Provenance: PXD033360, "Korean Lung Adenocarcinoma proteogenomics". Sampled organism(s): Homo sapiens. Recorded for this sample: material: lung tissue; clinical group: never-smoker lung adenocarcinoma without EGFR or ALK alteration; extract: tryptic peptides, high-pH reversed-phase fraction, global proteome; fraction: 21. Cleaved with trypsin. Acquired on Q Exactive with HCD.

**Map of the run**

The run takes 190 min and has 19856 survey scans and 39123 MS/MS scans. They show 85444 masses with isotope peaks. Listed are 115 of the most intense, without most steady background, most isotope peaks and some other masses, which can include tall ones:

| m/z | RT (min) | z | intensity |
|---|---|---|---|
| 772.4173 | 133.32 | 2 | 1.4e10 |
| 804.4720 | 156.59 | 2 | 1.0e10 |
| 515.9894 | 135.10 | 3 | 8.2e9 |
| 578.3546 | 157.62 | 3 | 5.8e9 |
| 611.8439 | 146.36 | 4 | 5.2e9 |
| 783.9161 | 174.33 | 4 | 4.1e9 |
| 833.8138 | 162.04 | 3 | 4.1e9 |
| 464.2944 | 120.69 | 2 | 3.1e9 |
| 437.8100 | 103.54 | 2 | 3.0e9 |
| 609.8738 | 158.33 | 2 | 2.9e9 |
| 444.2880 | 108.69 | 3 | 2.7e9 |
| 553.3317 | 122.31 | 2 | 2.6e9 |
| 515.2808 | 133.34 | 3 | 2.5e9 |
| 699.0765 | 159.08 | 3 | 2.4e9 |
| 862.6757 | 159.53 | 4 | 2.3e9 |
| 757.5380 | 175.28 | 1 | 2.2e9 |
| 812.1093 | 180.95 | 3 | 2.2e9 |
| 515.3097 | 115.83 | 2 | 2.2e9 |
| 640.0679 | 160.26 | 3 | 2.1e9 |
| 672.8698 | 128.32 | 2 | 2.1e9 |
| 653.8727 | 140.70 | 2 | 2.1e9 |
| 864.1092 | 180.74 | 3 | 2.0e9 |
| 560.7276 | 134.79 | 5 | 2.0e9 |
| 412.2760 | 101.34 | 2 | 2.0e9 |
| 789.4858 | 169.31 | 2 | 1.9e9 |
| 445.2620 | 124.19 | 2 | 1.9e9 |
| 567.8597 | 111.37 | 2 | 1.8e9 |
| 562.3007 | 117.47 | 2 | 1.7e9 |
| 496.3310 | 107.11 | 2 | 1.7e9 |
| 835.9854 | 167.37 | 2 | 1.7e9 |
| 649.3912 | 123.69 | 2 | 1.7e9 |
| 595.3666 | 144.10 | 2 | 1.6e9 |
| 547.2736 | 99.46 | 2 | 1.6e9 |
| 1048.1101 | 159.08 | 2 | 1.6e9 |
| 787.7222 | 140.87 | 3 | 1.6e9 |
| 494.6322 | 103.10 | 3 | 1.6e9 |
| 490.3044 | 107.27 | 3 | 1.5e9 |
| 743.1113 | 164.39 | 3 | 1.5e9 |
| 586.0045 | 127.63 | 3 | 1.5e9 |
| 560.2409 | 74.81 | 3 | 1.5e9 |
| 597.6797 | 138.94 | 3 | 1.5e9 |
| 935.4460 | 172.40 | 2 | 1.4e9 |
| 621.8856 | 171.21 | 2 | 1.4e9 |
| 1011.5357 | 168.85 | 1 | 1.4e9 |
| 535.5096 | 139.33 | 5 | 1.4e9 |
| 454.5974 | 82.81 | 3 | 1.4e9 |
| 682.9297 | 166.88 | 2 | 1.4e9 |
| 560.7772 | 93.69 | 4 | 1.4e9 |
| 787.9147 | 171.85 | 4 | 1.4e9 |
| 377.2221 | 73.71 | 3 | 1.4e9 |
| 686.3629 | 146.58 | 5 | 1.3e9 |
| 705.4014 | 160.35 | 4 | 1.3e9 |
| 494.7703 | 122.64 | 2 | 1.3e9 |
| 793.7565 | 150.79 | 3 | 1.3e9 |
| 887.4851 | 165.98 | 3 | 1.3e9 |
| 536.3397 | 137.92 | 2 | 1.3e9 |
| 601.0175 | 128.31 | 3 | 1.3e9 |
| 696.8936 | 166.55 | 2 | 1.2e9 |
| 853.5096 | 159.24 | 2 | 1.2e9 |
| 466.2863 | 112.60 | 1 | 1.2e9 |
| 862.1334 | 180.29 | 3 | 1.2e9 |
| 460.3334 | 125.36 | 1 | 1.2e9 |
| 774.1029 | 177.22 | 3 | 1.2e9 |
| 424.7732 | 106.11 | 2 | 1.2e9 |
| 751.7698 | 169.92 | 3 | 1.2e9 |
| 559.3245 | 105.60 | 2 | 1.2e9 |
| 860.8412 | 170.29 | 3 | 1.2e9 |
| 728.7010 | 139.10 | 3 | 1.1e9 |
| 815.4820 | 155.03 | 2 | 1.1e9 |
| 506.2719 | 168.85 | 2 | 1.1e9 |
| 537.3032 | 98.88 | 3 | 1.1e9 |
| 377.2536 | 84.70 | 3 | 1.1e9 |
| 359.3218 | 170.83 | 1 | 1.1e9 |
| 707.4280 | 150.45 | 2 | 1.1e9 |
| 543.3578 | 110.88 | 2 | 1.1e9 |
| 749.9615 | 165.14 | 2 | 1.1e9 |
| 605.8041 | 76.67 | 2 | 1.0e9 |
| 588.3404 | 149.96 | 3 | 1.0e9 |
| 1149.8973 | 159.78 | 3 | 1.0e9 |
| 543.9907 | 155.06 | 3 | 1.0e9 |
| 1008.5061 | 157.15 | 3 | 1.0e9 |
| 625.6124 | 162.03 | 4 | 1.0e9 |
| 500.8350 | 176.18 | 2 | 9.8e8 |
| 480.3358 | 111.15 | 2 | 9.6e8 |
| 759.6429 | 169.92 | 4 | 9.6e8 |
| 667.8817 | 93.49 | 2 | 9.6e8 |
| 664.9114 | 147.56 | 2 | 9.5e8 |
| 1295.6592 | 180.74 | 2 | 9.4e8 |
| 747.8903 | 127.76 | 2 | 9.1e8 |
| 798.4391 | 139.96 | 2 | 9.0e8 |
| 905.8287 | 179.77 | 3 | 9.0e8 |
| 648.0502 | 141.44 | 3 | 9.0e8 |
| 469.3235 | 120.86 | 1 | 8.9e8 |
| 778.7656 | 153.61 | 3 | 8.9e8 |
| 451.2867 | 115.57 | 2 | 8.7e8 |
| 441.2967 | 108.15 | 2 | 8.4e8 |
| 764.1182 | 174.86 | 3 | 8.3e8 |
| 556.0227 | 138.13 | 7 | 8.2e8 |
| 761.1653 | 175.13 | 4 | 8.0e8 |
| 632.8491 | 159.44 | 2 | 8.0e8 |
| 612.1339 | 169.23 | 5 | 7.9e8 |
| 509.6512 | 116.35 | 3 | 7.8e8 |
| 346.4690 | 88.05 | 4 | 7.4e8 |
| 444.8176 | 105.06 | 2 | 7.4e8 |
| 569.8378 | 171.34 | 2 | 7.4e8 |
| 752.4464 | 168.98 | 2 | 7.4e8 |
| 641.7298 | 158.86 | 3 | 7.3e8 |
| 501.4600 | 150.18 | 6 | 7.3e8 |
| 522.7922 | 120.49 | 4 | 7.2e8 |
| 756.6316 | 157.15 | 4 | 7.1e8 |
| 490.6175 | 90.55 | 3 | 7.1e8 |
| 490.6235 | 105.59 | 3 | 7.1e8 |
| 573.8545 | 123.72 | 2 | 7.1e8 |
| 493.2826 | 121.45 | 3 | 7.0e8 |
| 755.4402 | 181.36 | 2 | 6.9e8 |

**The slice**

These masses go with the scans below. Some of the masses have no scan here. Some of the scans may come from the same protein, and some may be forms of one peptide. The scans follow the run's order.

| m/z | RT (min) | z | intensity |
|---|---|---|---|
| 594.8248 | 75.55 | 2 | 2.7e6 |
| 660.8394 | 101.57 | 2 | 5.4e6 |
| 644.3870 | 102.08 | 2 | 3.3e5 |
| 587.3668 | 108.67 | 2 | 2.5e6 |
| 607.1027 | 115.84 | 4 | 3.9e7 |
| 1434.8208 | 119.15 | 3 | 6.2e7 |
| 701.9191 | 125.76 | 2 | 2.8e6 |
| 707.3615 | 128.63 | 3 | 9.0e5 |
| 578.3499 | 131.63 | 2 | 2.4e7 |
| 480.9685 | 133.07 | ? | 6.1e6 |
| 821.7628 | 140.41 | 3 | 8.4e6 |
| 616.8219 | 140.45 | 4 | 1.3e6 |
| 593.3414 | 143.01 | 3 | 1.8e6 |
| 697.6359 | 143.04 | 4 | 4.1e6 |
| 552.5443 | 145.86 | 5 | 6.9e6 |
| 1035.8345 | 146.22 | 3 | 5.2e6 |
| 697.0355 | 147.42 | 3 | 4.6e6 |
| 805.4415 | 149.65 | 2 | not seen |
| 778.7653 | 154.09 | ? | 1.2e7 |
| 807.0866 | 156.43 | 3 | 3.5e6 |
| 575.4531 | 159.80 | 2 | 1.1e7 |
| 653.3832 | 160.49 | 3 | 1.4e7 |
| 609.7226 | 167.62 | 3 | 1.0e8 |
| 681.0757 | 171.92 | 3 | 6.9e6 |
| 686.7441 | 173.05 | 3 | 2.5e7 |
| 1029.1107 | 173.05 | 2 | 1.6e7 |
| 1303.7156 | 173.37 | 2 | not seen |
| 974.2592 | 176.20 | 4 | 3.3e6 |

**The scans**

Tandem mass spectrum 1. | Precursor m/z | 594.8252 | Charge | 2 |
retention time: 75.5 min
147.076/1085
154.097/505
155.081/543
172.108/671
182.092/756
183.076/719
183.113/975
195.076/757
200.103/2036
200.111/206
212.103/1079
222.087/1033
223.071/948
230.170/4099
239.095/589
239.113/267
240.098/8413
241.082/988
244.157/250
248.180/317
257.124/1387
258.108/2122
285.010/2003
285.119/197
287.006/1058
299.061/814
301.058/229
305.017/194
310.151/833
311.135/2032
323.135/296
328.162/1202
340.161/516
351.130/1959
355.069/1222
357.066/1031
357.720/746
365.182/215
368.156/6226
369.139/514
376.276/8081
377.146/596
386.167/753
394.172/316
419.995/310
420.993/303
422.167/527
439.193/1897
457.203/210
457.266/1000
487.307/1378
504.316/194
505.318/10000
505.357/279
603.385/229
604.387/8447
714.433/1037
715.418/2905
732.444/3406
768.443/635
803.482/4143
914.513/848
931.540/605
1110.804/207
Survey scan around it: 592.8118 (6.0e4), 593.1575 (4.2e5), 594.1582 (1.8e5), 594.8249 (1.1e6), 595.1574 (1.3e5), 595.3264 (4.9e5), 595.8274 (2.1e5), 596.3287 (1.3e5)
Peak assignments: 376.276 y1, 505.318 y2, 604.387 y3, 732.444 y4, 803.482 y5, 931.540 y6, 258.108 b2, 386.167 b3, 457.203 b4, 487.307 y2-H2O, 714.433 y4-H2O, 715.418 y4-NH3, 357.720 y4-H2O^2, 914.513 y6-NH3, 457.266 y6-H2O^2, 240.098 b2-H2O, 241.082 b2-NH3, 368.156 b3-H2O, 369.139 b3-NH3, 439.193 b4-H2O, 172.108 internal-QA-CO, 200.103 internal-QA, 257.124 internal-QQ, 328.162 internal-QQA, 230.170 whole tag
Match: EQQAQVEK[+229.1629]
Conf.: 99%
Source protein: Splicing factor 3B subunit 2 (SF3B2, Q13435)

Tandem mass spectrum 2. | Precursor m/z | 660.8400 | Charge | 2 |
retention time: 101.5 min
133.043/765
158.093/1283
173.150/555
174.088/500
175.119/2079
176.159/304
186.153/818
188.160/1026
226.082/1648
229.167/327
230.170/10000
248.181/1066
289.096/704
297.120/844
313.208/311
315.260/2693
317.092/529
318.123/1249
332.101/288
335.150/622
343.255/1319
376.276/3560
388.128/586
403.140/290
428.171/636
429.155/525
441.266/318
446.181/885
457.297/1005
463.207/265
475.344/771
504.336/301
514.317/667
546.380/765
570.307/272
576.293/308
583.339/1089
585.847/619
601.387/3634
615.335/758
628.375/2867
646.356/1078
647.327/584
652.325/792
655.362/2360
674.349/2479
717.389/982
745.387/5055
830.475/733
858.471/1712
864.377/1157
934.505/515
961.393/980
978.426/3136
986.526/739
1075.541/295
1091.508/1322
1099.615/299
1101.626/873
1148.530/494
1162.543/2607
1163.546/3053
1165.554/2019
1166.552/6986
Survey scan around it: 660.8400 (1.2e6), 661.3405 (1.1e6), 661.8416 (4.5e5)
Peak assignments: 175.119 y1, 335.150 y2, 463.207 y3, 576.293 y4, 647.327 y5, 864.377 y7, 978.426 y8, 343.255 b1, 457.297 b2, 514.317 b3, 674.349 b4, 745.387 b5, 858.471 b6, 986.526 b7, 158.093 y1-NH3, 318.123 y2-NH3, 446.181 y3-NH3, 961.393 y8-NH3, 315.260 a1, 646.356 a4, 717.389 a5, 830.475 a6, 652.325 p-NH3^2, 289.096 internal-GC[+57.0215]A, 332.101 internal-NGC[+57.0215], 403.140 internal-NGC[+57.0215]A, 133.043 imm(C(cam)), 230.170 whole tag
Match: [+229.1629]-INGC[+57.0215]AIQC[+57.0215]R
Conf.: 99%
Source protein: Pyruvate carboxylase, mitochondrial (PC, P11498)

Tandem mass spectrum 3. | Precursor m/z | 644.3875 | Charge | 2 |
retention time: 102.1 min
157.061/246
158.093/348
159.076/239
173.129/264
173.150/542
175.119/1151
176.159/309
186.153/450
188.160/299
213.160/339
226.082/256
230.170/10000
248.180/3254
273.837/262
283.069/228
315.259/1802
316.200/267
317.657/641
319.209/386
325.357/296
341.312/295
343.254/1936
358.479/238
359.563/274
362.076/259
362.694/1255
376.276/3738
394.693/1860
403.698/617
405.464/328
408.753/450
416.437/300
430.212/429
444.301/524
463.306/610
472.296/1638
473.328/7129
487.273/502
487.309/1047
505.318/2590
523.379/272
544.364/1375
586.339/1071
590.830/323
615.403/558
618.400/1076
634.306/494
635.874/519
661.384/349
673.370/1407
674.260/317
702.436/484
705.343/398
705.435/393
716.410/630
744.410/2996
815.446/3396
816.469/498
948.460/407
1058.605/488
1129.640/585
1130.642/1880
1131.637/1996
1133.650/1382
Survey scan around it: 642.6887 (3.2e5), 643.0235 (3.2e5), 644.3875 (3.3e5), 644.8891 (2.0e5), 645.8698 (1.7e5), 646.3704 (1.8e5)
Peak assignments: 376.276 y1, 473.328 y2, 544.364 y3, 615.403 y4, 702.436 y5, 816.469 y6, 343.254 b1, 472.296 b2, 586.339 b3, 673.370 b4, 744.410 b5, 815.446 b6, 315.259 a1, 444.301 a2, 716.410 a5, 635.874 p-NH3^2, 159.076 internal-SA, 230.170 whole tag
Match: [+229.1629]-LENSAAPK[+229.1629]
Conf.: 99%
Source protein: Splicing factor 3B subunit 2 (SF3B2, Q13435)

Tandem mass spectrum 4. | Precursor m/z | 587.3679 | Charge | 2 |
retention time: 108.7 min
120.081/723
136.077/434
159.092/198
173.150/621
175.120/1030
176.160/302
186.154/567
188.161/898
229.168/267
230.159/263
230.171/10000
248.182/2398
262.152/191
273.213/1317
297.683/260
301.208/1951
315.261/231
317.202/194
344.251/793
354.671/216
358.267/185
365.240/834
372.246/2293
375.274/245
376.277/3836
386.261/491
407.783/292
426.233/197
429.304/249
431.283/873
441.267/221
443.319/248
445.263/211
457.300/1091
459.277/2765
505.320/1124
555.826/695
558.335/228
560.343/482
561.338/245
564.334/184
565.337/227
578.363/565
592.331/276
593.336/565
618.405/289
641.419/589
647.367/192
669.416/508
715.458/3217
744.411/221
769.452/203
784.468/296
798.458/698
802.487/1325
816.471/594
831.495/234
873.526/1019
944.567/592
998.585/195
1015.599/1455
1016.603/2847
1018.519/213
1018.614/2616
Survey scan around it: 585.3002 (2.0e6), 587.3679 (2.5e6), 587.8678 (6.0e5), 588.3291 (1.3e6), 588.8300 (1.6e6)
Peak assignments: 376.277 y1, 505.320 y2, 618.405 y3, 715.458 y4, 802.487 y5, 873.526 y6, 301.208 b1, 372.246 b2, 459.277 b3, 669.416 b5, 798.458 b6, 358.267 y1-H2O, 441.267 b3-H2O, 273.213 a1, 344.251 a2, 431.283 a3, 641.419 a5, 578.363 p-H2O^2, 230.171 whole tag
Match: [+229.1629]-AASPLEK[+229.1629]
Conf.: 99%
Source protein: All-trans-retinol dehydrogenase [NAD(+)] ADH1B (ADH1B, P00325) (or a close relative)

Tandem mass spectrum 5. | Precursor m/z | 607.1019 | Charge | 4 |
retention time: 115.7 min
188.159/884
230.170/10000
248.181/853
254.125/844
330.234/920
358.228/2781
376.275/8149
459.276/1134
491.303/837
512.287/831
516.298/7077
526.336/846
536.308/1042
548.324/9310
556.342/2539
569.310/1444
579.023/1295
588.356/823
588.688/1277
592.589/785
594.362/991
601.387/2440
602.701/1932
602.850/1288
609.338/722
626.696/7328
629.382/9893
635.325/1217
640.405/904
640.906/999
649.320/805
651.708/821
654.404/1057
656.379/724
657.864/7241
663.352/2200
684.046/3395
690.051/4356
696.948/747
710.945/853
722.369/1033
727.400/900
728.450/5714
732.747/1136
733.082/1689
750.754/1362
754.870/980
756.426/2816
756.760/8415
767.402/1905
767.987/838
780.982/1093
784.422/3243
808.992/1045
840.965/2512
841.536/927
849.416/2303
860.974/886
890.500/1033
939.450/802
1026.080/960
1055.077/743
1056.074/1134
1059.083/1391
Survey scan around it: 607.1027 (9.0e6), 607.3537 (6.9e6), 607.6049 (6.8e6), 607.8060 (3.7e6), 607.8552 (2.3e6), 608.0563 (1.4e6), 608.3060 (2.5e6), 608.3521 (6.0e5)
Peak assignments: 376.275 y1, 491.303 y2, 548.324 y3, 663.352 y4, 849.416 y6, 609.338 y9^2, 657.864 y10^2, 656.379 y16^3, 358.228 b1, 459.276 b2, 516.298 b3, 629.382 b4, 728.450 b5, 841.536 b6, 556.342 b8^2, 654.404 b10^2, 710.945 b11^2, 526.336 b12^3, 588.356 b14^3, 626.696 b15^3, 684.046 b17^3, 727.400 y11-NH3^2, 784.422 y12-NH3^2, 840.965 y13-NH3^2, 890.500 y14-NH3^2, 1026.080 y17-NH3^2, 808.992 b13-NH3^2, 330.234 a1, 601.387 a4, 602.850 p-NH3^4, 230.170 whole tag, 588.688 b14^3 iso1
Match: [+229.1629]-QTGIVLNRPVLRGEDGDK[+229.1629]
Conf.: 99%
Source protein: Splicing factor 3B subunit 2 (SF3B2, Q13435)

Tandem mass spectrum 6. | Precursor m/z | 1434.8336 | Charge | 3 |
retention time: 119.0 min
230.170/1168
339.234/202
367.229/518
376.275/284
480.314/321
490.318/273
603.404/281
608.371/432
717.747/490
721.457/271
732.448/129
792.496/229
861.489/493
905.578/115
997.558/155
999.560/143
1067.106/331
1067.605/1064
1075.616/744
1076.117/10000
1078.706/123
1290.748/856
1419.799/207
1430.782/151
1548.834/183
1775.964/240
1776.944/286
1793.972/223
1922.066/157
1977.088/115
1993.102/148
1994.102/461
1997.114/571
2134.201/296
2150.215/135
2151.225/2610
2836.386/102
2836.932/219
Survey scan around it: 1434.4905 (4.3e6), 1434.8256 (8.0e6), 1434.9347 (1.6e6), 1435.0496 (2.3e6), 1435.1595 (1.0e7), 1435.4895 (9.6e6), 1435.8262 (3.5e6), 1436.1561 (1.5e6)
Peak assignments: no ion series assigned
Match: not identified

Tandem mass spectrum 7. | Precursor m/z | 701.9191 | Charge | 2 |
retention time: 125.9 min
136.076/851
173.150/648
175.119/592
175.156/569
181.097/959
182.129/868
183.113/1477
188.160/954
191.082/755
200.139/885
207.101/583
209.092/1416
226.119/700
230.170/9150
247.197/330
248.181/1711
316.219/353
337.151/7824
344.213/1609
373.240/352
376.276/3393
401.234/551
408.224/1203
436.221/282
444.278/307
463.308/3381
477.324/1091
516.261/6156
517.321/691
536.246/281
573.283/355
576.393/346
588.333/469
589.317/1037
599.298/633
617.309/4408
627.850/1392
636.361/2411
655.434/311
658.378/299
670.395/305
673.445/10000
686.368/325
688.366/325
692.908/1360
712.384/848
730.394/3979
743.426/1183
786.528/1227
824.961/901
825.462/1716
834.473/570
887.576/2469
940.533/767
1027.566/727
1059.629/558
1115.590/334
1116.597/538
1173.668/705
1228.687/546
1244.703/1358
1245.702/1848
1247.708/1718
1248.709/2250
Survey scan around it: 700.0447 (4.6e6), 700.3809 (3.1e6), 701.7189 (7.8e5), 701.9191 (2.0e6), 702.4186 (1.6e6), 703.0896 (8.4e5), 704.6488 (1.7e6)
Peak assignments: 376.276 y1, 463.308 y2, 576.393 y3, 673.445 y4, 786.528 y5, 887.576 y6, 1059.629 y8, 344.213 b1, 401.234 b2, 516.261 b3, 617.309 b4, 730.394 b5, 940.533 b7, 1027.566 b8, 655.434 y4-H2O, 599.298 b4-H2O, 712.384 b5-H2O, 316.219 a1, 373.240 a2, 589.317 a4, 692.908 p-H2O^2, 230.170 whole tag
Match: [+229.1629]-NGDTLPLSK[+229.1629]
Conf.: 99%
Source protein: U3 small nucleolar RNA-associated protein 4 homolog (UTP4, Q969X6)

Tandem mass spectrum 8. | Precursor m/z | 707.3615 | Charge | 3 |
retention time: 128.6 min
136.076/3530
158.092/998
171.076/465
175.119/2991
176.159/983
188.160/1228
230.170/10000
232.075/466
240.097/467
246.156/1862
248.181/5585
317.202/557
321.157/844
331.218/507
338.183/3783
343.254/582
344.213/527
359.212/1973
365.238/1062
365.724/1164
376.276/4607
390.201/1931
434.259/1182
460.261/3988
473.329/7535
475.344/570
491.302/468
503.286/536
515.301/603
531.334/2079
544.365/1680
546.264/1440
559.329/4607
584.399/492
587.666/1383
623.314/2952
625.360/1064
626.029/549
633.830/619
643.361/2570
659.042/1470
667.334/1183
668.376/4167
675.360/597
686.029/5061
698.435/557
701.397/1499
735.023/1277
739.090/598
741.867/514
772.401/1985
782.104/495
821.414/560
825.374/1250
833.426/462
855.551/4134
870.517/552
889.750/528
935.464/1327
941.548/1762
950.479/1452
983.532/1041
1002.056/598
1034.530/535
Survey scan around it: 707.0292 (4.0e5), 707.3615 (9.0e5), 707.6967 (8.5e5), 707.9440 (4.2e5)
Peak assignments: 376.276 y1, 491.302 y2, 246.156 y2^2, 344.213 b1, 643.361 b4, 772.401 b5, 935.464 b6, 1034.530 b7, 686.029 p-CH4SO^3, 136.076 imm(Y), 230.170 whole tag
Match: [+229.1629]-NAVEEYVYEM[+15.9949]RDK[+229.1629]
Conf.: 99%
Source protein: Heat shock 70 kDa protein 4 (HSPA4, P34932)
Probable second peptide in the scan: [+229.1629]-ETVPTLAPK[+229.1629], 2+, precursor 707.44. Ions: 460.261 b2, 473.329 y2, 544.365 y3, 559.329 b3, 855.551 y6, 870.517 b6, 941.548 b7

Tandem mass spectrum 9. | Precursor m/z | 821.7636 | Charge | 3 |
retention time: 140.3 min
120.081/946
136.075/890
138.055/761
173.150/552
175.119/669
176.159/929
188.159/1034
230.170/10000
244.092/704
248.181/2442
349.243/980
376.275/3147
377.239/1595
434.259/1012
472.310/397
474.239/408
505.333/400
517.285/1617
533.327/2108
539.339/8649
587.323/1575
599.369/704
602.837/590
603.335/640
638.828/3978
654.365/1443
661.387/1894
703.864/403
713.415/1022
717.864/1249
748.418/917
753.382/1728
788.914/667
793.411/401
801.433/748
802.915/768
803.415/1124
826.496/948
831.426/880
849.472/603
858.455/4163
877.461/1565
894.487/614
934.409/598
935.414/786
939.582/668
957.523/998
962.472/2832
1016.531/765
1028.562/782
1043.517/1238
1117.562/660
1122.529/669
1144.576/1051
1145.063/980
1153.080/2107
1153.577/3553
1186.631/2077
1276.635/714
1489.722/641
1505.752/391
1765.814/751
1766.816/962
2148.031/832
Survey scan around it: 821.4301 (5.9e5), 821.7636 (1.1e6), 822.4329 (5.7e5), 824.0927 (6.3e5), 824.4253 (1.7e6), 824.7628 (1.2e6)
Peak assignments: 376.275 y1, 539.339 y2, 654.365 y3, 801.433 y4, 858.455 y5, 957.523 y6, 1028.562 y7, 1186.631 y9, 793.411 y12^2, 1043.517 y17^2, 377.239 b1, 434.259 b2, 533.327 b3, 661.387 b4, 748.418 b5, 877.461 b6, 517.285 b7^2, 638.828 b9^2, 717.864 b11^2, 1505.752 b12, 753.382 b12^2, 802.915 b13^2, 831.426 b14^2, 962.472 b16^2, 1016.531 b7-NH3, 349.243 a1, 505.333 a3, 849.472 a6, 244.092 internal-QD, 120.081 imm(F), 136.075 imm(Y), 230.170 whole tag, 803.415 b13^2 iso1
Match: [+229.1629]-FGVQSERQDSAAVGFDYK[+229.1629] at M+1
Conf.: 99%
Source protein: Src substrate cortactin (CTTN, Q14247)

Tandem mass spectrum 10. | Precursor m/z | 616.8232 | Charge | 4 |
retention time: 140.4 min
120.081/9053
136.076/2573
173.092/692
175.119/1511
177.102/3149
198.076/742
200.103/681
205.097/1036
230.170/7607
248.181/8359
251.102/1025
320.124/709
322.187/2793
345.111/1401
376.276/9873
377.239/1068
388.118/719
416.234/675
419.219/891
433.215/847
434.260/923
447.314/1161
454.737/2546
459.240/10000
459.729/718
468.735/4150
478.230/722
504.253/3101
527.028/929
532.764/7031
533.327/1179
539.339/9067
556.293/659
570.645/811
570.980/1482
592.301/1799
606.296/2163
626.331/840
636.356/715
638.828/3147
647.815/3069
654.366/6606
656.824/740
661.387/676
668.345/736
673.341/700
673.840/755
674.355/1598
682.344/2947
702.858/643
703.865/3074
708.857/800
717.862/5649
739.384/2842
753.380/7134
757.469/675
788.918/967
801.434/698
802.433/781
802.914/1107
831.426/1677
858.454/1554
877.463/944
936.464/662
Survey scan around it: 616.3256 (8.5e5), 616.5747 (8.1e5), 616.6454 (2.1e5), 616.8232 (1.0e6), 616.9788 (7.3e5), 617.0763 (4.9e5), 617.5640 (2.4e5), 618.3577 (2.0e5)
Peak assignments: 376.276 y1, 539.339 y2, 654.366 y3, 801.434 y4, 858.454 y5, 377.239 b1, 434.260 b2, 533.327 b3, 661.387 b4, 877.463 b6, 638.828 b9^2, 682.344 b10^2, 717.862 b11^2, 753.380 b12^2, 802.914 b13^2, 831.426 b14^2, 636.356 y3-H2O, 673.341 b10-H2O^2, 708.857 b11-H2O^2, 177.102 internal-GF-CO, 205.097 internal-GF, 320.124 internal-GFD, 120.081 imm(F), 136.076 imm(Y), 230.170 whole tag, 673.840 b10-H2O^2 iso1, 802.433 y4 iso1
Match: [+229.1629]-FGVQSERQDSAAVGFDYK[+229.1629] at M+2
Conf.: 99%
Source protein: Src substrate cortactin (CTTN, Q14247)

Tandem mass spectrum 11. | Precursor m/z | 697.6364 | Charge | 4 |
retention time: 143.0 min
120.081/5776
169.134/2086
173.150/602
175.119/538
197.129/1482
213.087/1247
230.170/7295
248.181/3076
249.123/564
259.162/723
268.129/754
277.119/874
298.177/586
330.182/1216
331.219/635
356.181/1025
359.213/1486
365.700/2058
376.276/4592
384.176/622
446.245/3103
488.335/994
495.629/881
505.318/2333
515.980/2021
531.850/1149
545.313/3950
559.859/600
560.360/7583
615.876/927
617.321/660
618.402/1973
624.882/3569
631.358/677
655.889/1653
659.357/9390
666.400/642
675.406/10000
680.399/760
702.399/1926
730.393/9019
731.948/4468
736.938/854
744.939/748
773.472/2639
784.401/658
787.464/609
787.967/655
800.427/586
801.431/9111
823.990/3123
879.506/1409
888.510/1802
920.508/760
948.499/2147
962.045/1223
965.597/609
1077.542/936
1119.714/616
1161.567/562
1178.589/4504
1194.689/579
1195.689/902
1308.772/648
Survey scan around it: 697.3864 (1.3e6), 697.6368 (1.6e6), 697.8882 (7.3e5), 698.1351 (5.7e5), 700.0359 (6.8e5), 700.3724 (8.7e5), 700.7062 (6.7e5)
Peak assignments: 376.276 y1, 505.318 y2, 618.402 y3, 488.335 y4^2, 531.850 y5^2, 1119.714 y6, 560.360 y6^2, 624.882 y7^2, 675.406 y8^2, 731.948 y9^2, 920.508 y12^2, 359.213 b1, 446.245 b2, 545.313 b3, 659.357 b4, 730.393 b5, 801.431 b6, 948.499 b7, 1077.542 b8, 615.876 y7-H2O^2, 666.400 y8-H2O^2, 773.472 y10-H2O^2, 888.510 y12-CH4SO^2, 784.401 b6-NH3, 331.219 a1, 631.358 a4, 702.399 a5, 249.123 internal-FE-CO, 277.119 internal-FE, 120.081 imm(F), 230.170 whole tag
Match: [+229.1629]-ESVNAAFEM[+15.9949]TLTEGSK[+229.1629]LEK[+229.1629]
Conf.: 90%
Source protein: Enoyl-CoA hydratase, mitochondrial (ECHS1, P30084)

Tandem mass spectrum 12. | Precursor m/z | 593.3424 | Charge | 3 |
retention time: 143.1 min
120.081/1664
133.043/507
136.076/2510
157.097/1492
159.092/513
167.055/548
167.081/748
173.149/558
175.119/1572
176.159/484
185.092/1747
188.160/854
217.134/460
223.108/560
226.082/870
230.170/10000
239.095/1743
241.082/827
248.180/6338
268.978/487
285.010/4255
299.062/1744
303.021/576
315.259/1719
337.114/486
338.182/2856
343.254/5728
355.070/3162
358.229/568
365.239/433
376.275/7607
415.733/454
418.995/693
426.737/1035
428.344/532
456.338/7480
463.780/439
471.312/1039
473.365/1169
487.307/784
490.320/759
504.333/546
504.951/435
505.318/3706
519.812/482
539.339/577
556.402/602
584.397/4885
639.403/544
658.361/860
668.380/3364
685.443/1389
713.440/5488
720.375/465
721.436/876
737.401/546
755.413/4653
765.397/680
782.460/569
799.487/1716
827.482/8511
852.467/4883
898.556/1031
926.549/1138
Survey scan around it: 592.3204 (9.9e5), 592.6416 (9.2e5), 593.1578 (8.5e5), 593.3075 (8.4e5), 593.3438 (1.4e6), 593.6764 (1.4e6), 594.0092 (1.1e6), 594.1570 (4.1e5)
Peak assignments: 376.275 y1, 505.318 y2, 668.380 y3, 755.413 y4, 852.467 y5, 426.737 y5^2, 343.254 b1, 456.338 b2, 584.397 b3, 713.440 b4, 827.482 b5, 926.549 b6, 487.307 y2-H2O, 737.401 y4-H2O, 315.259 a1, 428.344 a2, 556.402 a3, 685.443 a4, 799.487 a5, 898.556 a6, 157.097 internal-PS-CO, 167.081 internal-PS-H2O, 185.092 internal-PS, 136.076 imm(Y), 230.170 whole tag
Match: [+229.1629]-LLQENVPSYEK[+229.1629]
Conf.: 99%
Source protein: GPI ethanolamine phosphate transferase 2, catalytic subunit (PIGG, Q5H8A4)

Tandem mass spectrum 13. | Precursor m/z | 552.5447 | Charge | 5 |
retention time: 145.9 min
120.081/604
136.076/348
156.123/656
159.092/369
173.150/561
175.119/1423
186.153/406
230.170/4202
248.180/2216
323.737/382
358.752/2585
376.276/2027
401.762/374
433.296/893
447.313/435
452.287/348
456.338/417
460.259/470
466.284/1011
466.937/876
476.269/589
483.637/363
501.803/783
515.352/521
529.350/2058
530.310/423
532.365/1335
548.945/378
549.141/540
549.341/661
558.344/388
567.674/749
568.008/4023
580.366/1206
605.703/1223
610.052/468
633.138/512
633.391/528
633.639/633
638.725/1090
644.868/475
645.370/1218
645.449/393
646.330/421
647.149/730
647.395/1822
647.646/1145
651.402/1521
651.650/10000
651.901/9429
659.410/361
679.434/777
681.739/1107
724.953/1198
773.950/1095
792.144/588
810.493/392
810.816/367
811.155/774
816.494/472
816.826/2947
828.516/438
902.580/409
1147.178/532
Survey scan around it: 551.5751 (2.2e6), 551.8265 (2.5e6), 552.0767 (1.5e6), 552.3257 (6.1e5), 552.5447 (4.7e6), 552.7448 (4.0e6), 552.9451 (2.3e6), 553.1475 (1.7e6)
Peak assignments: no ion series assigned
Match: unidentified

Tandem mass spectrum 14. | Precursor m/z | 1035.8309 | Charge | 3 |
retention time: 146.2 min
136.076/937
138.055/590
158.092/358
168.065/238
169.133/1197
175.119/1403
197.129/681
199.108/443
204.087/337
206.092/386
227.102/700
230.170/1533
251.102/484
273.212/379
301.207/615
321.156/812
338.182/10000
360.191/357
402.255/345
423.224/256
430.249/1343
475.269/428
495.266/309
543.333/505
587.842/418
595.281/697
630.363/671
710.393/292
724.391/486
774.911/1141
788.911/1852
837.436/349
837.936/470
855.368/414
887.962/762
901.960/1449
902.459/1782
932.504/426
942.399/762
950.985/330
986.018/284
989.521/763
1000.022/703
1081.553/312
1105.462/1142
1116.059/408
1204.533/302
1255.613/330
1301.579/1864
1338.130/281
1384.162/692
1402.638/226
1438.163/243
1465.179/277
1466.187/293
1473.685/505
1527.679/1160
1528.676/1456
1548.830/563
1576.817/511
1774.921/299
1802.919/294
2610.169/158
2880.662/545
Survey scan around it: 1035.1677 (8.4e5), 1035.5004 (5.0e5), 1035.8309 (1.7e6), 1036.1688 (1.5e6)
Peak assignments: 175.119 y1, 338.182 y2, 595.281 y5, 855.368 y7, 942.399 y8, 1105.462 y9, 1204.533 y10, 1301.579 y11, 1527.679 y13, 301.207 b1, 430.249 b2, 543.333 b3, 630.363 b4, 475.269 b6^2, 724.391 b12^2, 1576.817 b13, 788.911 b13^2, 837.436 b14^2, 1802.919 b15, 901.960 b15^2, 1000.022 b17^2, 1081.553 b18^2, 1465.179 b25^2, 158.092 y1-NH3, 321.156 y2-NH3, 932.504 b6-NH3, 989.521 b7-NH3, 495.266 b7-NH3^2, 1116.059 b19-H2O^2, 273.212 a1, 402.255 a2, 1548.830 a13, 1774.921 a15, 169.133 internal-PV-CO, 197.129 internal-PV, 199.108 internal-EP-CO, 227.102 internal-EP, 251.102 internal-SY, 360.191 internal-PVY, 423.224 internal-PEPV, 136.076 imm(Y), 230.170 whole tag, 837.936 b14^2 iso1, 902.459 b15^2 iso1, 1528.676 y13 iso1
Match: [+229.1629]-AELSYRGPVSGTEPEPVYSMEAADYR at M+2
Conf.: 99%
Source protein: Src substrate cortactin (CTTN, Q14247)

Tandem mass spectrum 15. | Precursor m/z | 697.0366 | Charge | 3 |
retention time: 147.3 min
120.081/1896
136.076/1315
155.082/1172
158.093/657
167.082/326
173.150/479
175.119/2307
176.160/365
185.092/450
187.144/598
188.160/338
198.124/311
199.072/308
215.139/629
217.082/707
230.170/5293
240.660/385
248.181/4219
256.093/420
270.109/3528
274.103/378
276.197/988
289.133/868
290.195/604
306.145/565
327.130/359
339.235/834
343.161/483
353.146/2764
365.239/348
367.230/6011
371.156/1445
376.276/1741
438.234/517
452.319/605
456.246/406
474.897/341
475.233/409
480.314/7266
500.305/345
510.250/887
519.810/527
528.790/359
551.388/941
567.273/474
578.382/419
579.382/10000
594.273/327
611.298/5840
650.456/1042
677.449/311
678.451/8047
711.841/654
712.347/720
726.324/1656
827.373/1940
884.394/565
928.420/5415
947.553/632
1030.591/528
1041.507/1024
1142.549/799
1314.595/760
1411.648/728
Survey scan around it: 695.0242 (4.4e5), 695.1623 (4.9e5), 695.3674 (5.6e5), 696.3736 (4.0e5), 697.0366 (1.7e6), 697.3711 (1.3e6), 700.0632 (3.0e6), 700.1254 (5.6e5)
Peak assignments: 175.119 y1, 510.250 y4, 611.298 y5, 726.324 y6, 827.373 y7, 928.420 y8, 1041.507 y9, 1142.549 y10, 1314.595 y12, 1411.648 y13, 367.230 b1, 480.314 b2, 240.660 b2^2, 579.382 b3, 290.195 b3^2, 678.451 b4, 947.553 b7, 158.093 y1-NH3, 289.133 y2-NH3, 594.273 y5-NH3, 1030.591 b8-H2O, 339.235 a1, 452.319 a2, 551.388 a3, 650.456 a4, 155.082 internal-PG, 187.144 internal-TI-CO, 199.072 internal-DT-H2O, 215.139 internal-TI, 217.082 internal-DT, 256.093 internal-GDT-H2O, 270.109 internal-PGD, 274.103 internal-GDT, 306.145 internal-TGF, 371.156 internal-PGDT, 120.081 imm(F), 230.170 whole tag
Match: [+229.1629]-HLVVPGDTITTDTGFMR
Conf.: 99%
Source protein: Exosome complex component RRP4 (EXOSC2, Q13868)

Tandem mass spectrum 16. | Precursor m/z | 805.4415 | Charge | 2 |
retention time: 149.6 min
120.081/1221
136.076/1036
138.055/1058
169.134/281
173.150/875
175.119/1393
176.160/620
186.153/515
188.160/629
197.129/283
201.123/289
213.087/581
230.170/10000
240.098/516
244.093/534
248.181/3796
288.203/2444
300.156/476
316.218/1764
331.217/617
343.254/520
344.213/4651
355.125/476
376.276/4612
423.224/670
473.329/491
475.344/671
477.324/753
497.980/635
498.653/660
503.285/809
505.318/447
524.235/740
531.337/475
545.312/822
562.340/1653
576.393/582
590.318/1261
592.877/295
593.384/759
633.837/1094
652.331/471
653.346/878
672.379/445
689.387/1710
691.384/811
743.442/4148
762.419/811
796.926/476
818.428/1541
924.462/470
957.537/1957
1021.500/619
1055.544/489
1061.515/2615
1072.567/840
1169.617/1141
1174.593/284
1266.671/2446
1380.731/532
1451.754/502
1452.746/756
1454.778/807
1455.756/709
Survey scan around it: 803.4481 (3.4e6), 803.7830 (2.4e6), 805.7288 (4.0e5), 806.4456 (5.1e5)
Peak assignments: 175.119 y1, 288.203 y2, 743.442 y7, 957.537 y9, 1072.567 y10, 1169.617 y11, 1266.671 y12, 633.837 y12^2, 344.213 b1, 653.346 b4, 924.462 b7, 1055.544 y10-NH3, 316.218 a1, 796.926 p-NH3^2, 300.156 internal-IGE, 524.235 internal-PPDVD, 230.170 whole tag
Match: [+229.1629]-NPPDVDGVIGEIR
Conf.: 99%
Source protein: Myelin protein zero-like protein 2 (MPZL2, O60487)

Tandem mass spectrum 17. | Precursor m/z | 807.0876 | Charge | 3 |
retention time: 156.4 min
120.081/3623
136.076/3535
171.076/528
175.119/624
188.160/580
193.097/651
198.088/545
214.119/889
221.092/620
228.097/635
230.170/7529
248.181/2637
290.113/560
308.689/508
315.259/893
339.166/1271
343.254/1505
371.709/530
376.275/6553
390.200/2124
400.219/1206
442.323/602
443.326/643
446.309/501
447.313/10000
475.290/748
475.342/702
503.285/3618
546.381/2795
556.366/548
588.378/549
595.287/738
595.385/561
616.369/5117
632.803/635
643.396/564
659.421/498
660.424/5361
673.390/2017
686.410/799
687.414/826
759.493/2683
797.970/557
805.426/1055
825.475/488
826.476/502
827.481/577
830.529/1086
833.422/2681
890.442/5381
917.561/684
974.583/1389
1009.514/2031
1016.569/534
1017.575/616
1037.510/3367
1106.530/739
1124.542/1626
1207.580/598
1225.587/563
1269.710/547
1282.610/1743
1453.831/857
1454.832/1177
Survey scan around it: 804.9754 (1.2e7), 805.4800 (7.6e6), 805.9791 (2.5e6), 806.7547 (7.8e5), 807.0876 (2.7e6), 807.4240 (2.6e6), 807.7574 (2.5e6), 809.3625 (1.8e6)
Peak assignments: 376.275 y1, 447.313 y2, 546.381 y3, 660.424 y4, 759.493 y5, 830.529 y6, 917.561 y7, 974.583 y8, 390.200 b1, 503.285 b2, 616.369 b3, 673.390 b4, 833.422 b5, 890.442 b6, 1037.510 b7, 1124.542 b8, 1225.587 b9, 1282.610 b10, 643.396 y4-NH3, 1106.530 b8-H2O, 1207.580 b9-H2O, 475.290 a2, 588.378 a3, 805.426 a5, 1009.514 a7, 193.097 internal-GY-CO, 214.119 internal-VN, 221.092 internal-GY, 120.081 imm(F), 136.076 imm(Y), 230.170 whole tag
Match: [+229.1629]-C[+57.0215]LIGC[+57.0215]GFSTGYGSAVNVAK[+229.1629]
Conf.: 99%
Source protein: All-trans-retinol dehydrogenase [NAD(+)] ADH1B (ADH1B, P00325) (or a close relative)

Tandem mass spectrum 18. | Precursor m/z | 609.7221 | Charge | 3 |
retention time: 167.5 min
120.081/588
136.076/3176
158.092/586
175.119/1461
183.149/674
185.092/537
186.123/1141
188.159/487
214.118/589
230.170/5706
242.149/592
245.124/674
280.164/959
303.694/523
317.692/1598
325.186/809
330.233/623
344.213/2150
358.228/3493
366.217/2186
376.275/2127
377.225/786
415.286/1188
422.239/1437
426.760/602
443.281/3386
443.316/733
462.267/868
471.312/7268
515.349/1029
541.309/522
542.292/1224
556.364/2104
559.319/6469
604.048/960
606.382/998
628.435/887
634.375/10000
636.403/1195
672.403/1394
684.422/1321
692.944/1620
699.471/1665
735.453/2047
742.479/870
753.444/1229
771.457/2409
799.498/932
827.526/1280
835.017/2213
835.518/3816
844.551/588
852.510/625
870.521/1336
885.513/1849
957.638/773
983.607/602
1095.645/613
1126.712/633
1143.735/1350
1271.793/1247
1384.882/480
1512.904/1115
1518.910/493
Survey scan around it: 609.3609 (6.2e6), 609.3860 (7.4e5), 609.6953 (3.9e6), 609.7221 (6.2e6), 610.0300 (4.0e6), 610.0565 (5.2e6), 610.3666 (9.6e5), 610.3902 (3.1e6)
Peak assignments: 376.275 y1, 844.551 y5, 957.638 y6, 1143.735 y8, 1271.793 y9, 636.403 y9^2, 1384.882 y10, 692.944 y10^2, 742.479 y11^2, 344.213 b1, 443.281 b2, 556.364 b3, 684.422 b4, 771.457 b5, 870.521 b6, 983.607 b7, 515.349 y2-NH3, 628.435 y3-NH3, 699.471 y4-NH3, 827.526 y5-NH3, 1126.712 y8-NH3, 753.444 b5-H2O, 852.510 b6-H2O, 415.286 a2, 604.048 p-NH3^3, 230.170 whole tag
Match: [+229.1629]-NVIQSVLQAIRK[+229.1629]
Conf.: 99%
Source protein: Cytoplasmic FMR1-interacting protein 1 (CYFIP1, Q7L576)
Probable second peptide in the scan: [+229.1629]-QIYPPINVLPSLSR, 3+, precursor 609.36. Ions: 175.119 y1, 462.267 y4, 471.312 b2, 559.319 y5, 634.375 b3, 672.403 y6, 885.513 y8, 1095.645 y10

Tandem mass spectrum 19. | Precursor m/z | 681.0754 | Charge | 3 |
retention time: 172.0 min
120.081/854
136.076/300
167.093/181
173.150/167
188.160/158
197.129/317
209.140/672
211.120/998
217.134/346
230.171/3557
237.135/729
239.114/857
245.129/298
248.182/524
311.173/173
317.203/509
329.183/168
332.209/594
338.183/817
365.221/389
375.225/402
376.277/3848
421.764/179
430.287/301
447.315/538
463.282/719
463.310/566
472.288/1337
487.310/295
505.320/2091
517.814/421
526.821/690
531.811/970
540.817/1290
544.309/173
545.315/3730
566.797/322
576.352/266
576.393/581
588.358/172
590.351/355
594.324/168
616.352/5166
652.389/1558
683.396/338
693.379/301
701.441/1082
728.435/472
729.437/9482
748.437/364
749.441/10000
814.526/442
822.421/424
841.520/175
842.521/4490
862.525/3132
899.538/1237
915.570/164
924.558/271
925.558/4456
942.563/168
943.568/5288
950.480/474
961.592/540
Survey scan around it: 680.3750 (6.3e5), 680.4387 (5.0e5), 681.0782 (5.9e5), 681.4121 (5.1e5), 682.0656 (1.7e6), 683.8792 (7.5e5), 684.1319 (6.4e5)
Peak assignments: 376.277 y1, 505.320 y2, 652.389 y3, 749.441 y4, 375.225 y4^2, 862.525 y5, 961.592 y6, 317.203 b1, 430.287 b2, 545.315 b3, 616.352 b4, 729.437 b5, 842.521 b6, 943.568 b7, 540.817 b8^2, 590.351 b9^2, 487.310 y2-H2O, 925.558 b7-H2O, 531.811 b8-H2O^2, 588.358 a4, 701.441 a5, 814.526 a6, 915.570 a7, 209.140 internal-HV-CO, 211.120 internal-TH-CO, 217.134 internal-PF-CO, 237.135 internal-HV, 239.114 internal-TH, 245.129 internal-PF, 338.183 internal-THV, 120.081 imm(F), 230.171 whole tag
Match: [+229.1629]-SLDALITHVLPFEK[+229.1629]
Conf.: 99%
Source protein: All-trans-retinol dehydrogenase [NAD(+)] ADH1B (ADH1B, P00325) (or a close relative)

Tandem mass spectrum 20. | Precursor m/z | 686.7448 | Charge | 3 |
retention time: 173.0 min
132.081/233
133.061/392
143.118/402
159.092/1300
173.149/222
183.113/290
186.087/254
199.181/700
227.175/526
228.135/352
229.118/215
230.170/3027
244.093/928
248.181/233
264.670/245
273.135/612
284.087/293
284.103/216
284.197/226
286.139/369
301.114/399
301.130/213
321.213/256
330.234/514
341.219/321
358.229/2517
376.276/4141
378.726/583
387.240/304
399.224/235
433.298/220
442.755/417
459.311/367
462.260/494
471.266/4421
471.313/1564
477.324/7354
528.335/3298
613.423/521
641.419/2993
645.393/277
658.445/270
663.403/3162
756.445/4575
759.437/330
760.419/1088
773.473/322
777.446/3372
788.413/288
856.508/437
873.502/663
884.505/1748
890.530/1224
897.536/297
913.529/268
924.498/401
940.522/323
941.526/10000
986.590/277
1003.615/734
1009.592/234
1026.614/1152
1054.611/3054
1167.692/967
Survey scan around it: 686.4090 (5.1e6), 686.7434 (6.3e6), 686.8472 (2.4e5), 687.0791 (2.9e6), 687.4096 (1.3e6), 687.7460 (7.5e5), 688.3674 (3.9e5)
Peak assignments: 376.276 y1, 477.324 y2, 663.403 y3, 777.446 y4, 890.530 y5, 1003.615 y6, 358.229 b1, 471.313 b2, 528.335 b3, 641.419 b4, 756.445 b5, 884.505 b6, 941.526 b7, 1054.611 b8, 1167.692 b9, 459.311 y2-H2O, 645.393 y3-H2O, 759.437 y4-H2O, 760.419 y4-NH3, 873.502 y5-NH3, 986.590 y6-NH3, 924.498 b7-NH3, 330.234 a1, 613.423 a4, 856.508 a6, 913.529 a7, 1026.614 a8, 186.087 internal-QG, 199.181 internal-IL-CO, 227.175 internal-IL, 228.135 internal-LN, 229.118 internal-LD, 244.093 internal-DQ, 273.135 internal-NW-CO, 284.197 internal-LGL, 286.139 internal-GLD, 301.114 internal-DQG, 301.130 internal-NW, 341.219 internal-LLN, 399.224 internal-LGLD, 159.092 imm(W), 230.170 whole tag
Match: [+229.1629]-QLGLDQGILLNWTK[+229.1629] at M+1
Conf.: 99%
Source protein: Hexokinase-3 (HK3, P52790)

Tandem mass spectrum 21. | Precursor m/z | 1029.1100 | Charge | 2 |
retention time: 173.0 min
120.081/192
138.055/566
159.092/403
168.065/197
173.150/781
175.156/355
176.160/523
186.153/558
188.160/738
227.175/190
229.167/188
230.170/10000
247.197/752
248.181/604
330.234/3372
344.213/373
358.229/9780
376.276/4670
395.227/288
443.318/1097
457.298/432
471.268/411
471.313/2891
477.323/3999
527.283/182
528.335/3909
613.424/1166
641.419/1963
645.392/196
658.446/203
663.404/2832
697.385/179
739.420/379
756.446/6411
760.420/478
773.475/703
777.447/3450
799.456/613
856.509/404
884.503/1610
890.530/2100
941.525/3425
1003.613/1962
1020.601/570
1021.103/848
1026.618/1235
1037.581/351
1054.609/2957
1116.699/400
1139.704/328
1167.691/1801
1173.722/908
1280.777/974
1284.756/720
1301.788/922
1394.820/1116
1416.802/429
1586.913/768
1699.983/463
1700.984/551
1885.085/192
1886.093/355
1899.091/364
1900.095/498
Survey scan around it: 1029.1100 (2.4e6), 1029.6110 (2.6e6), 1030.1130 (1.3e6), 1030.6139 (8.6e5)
Peak assignments: 376.276 y1, 477.323 y2, 663.404 y3, 777.447 y4, 890.530 y5, 1003.613 y6, 1116.699 y7, 1173.722 y8, 1301.788 y9, 1416.802 y10, 1586.913 y12, 1699.983 y13, 358.229 b1, 471.313 b2, 528.335 b3, 641.419 b4, 756.446 b5, 884.503 b6, 941.525 b7, 1054.609 b8, 1167.691 b9, 1280.777 b10, 1394.820 b11, 645.392 y3-H2O, 760.420 y4-NH3, 1284.756 y9-NH3, 739.420 b5-NH3, 1037.581 b8-NH3, 330.234 a1, 443.318 a2, 613.424 a4, 856.509 a6, 1026.618 a8, 1139.704 a9, 1020.601 p-NH3^2, 227.175 internal-IL, 159.092 imm(W), 230.170 whole tag, 1021.103 p-NH3^2 iso1, 1700.984 y13 iso1
Match: [+229.1629]-QLGLDQGILLNWTK[+229.1629]
Conf.: 99%
Source protein: Hexokinase-3 (HK3, P52790)

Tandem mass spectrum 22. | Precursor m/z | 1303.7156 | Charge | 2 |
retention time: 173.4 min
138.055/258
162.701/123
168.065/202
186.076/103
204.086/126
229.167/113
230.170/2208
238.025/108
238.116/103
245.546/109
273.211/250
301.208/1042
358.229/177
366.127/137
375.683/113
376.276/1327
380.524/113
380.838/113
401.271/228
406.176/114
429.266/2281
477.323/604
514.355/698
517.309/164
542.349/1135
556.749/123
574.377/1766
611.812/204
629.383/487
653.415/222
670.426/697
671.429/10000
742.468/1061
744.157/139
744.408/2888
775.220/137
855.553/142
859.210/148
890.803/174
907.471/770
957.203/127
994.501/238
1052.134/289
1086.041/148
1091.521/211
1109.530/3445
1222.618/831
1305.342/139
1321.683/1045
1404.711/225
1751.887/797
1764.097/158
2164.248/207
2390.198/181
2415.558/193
Peak assignments: 376.276 y1, 477.323 y2, 574.377 y3, 671.429 y4, 742.468 y5, 855.553 y6, 301.208 b1, 429.266 b2, 542.349 b3, 629.383 b4, 744.408 b5, 907.471 b6, 994.501 b7, 1109.530 b8, 1222.618 b9, 1321.683 b10, 1751.887 b14, 653.415 y4-H2O, 1091.521 b8-H2O, 1404.711 b11-H2O, 273.211 a1, 401.271 a2, 514.355 a3, 366.127 internal-SDY, 230.170 whole tag
Match: [+229.1629]-AQLSDYSDIVTTLDLAPPTK[+229.1629]
Conf.: 99%
Source protein: Double-strand-break repair protein rad21 homolog (RAD21, O60216)

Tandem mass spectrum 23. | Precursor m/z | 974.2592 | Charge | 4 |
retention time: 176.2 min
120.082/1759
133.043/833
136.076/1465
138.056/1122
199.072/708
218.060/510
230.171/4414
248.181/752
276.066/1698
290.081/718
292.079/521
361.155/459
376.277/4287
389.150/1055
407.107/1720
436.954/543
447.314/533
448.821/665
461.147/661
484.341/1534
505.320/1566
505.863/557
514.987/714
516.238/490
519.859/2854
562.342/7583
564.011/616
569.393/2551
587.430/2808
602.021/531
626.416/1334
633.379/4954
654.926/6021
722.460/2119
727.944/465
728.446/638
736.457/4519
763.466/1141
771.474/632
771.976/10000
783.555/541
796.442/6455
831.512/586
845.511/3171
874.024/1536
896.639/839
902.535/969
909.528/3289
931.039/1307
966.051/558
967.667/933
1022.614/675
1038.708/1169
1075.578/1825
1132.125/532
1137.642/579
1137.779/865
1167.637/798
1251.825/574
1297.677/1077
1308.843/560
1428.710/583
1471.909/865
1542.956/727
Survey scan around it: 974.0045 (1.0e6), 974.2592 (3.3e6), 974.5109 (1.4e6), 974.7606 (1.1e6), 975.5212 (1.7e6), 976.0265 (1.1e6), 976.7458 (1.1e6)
Peak assignments: 376.277 y1, 505.320 y2, 562.342 y3, 633.379 y4, 796.442 y5, 909.528 y6, 1022.614 y7, 1137.642 y8, 1297.677 y9, 1428.710 y10, 587.430 b1, 783.555 b3, 896.639 b4, 448.821 b4^2, 967.667 b5, 484.341 b5^2, 1038.708 b6, 519.859 b6^2, 1137.779 b7, 569.393 b7^2, 1251.825 b8, 626.416 b8^2, 1308.843 b9, 654.926 b9^2, 1471.909 b10, 736.457 b10^2, 1542.956 b11, 771.976 b11^2, 845.511 b12^2, 874.024 b13^2, 902.535 b14^2, 931.039 b15^2, 1075.578 b17^2, 1132.125 b18^2, 1167.637 b19^2, 727.944 b10-NH3^2, 763.466 b11-NH3^2, 218.060 internal-GC[+57.0215], 276.066 internal-C[+57.0215]D, 290.081 internal-C[+57.0215]E, 292.079 internal-MC[+57.0215], 389.150 internal-C[+57.0215]DI, 407.107 internal-MC[+57.0215]D, 120.082 imm(F), 133.043 imm(C(cam)), 136.076 imm(Y), 230.171 whole tag, 728.446 b10-NH3^2 iso1
Match: [+229.1629]-K[+229.1629]PVIAAVNGYAFGGGC[+57.0215]ELAMMC[+57.0215]DIIYAGEK[+229.1629] at M+1
Conf.: 99%
Source protein: Enoyl-CoA hydratase, mitochondrial (ECHS1, P30084)

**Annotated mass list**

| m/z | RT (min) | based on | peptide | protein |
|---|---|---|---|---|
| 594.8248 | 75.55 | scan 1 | EQQAQVEK[+229.1629] | SF3B2 |
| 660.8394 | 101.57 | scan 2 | [+229.1629]-INGC[+57.0215]AIQC[+57.0215]R | PC |
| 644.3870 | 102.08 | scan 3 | [+229.1629]-LENSAAPK[+229.1629] | SF3B2 |
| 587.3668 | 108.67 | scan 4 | [+229.1629]-AASPLEK[+229.1629] | ADH1B (or a close relative) |
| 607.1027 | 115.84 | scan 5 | [+229.1629]-QTGIVLNRPVLRGEDGDK[+229.1629] | SF3B2 |
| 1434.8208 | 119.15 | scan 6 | unlabelled | - |
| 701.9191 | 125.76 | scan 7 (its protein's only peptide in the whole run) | [+229.1629]-NGDTLPLSK[+229.1629] | UTP4 (rests on one peptide) |
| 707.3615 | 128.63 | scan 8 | [+229.1629]-NAVEEYVYEM[+15.9949]RDK[+229.1629] | HSPA4 |
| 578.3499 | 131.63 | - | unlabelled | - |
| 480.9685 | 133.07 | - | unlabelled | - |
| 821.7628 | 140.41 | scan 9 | [+229.1629]-FGVQSERQDSAAVGFDYK[+229.1629] at M+1 | CTTN |
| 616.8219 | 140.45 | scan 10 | [+229.1629]-FGVQSERQDSAAVGFDYK[+229.1629] at M+2 | CTTN |
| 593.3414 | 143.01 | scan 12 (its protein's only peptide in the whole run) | [+229.1629]-LLQENVPSYEK[+229.1629] | PIGG (rests on one peptide) |
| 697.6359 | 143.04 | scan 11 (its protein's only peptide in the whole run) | [+229.1629]-ESVNAAFEM[+15.9949]TLTEGSK[+229.1629]LEK[+229.1629] | ECHS1 (rests on one peptide) |
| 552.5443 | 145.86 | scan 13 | unlabelled | - |
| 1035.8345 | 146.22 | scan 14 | [+229.1629]-AELSYRGPVSGTEPEPVYSMEAADYR at M+2 | CTTN |
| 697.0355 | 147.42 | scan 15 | [+229.1629]-HLVVPGDTITTDTGFMR | EXOSC2 |
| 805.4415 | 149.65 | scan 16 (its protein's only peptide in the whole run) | [+229.1629]-NPPDVDGVIGEIR | MPZL2 (rests on one peptide) |
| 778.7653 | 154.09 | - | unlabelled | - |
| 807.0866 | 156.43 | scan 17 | [+229.1629]-C[+57.0215]LIGC[+57.0215]GFSTGYGSAVNVAK[+229.1629] | ADH1B (or a close relative) |
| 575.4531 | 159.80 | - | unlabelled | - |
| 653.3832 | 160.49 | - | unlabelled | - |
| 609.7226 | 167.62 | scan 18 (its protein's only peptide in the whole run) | [+229.1629]-NVIQSVLQAIRK[+229.1629] | CYFIP1 (rests on one peptide) |
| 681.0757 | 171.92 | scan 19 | [+229.1629]-SLDALITHVLPFEK[+229.1629] | ADH1B (or a close relative) |
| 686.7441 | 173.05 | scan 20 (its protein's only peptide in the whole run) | [+229.1629]-QLGLDQGILLNWTK[+229.1629] at M+1 | HK3 (rests on one peptide) |
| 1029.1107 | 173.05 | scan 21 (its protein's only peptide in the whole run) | [+229.1629]-QLGLDQGILLNWTK[+229.1629] | HK3 (rests on one peptide) |
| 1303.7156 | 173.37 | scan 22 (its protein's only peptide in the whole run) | [+229.1629]-AQLSDYSDIVTTLDLAPPTK[+229.1629] | RAD21 (rests on one peptide) |
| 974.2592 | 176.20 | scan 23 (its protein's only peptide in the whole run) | [+229.1629]-K[+229.1629]PVIAAVNGYAFGGGC[+57.0215]ELAMMC[+57.0215]DIIYAGEK[+229.1629] at M+1 | ECHS1 (rests on one peptide) |

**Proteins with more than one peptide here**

- Scans 1, 3 and 5: 3 peptides of Splicing factor 3B subunit 2 (SF3B2, Q13435). These scans cover residues 60-77, 413-420 and 850-857 of its 895 residues.
- Scans 4, 17 and 19: 3 peptides of All-trans-retinol dehydrogenase [NAD(+)] ADH1B (ADH1B, P00325). These scans cover residues 163-169, 171-189 and 342-355 of its 375 residues. Each could also come from a close relative.
- Scans 9, 10 and 14: 2 peptides of Src substrate cortactin (CTTN, Q14247). These scans cover residues 273-290 and 429-454 of its 550 residues.
- Scans 11 and 23: 2 peptides of Enoyl-CoA hydratase, mitochondrial (ECHS1, P30084). These scans cover residues 128-157 and 242-260 of its 290 residues.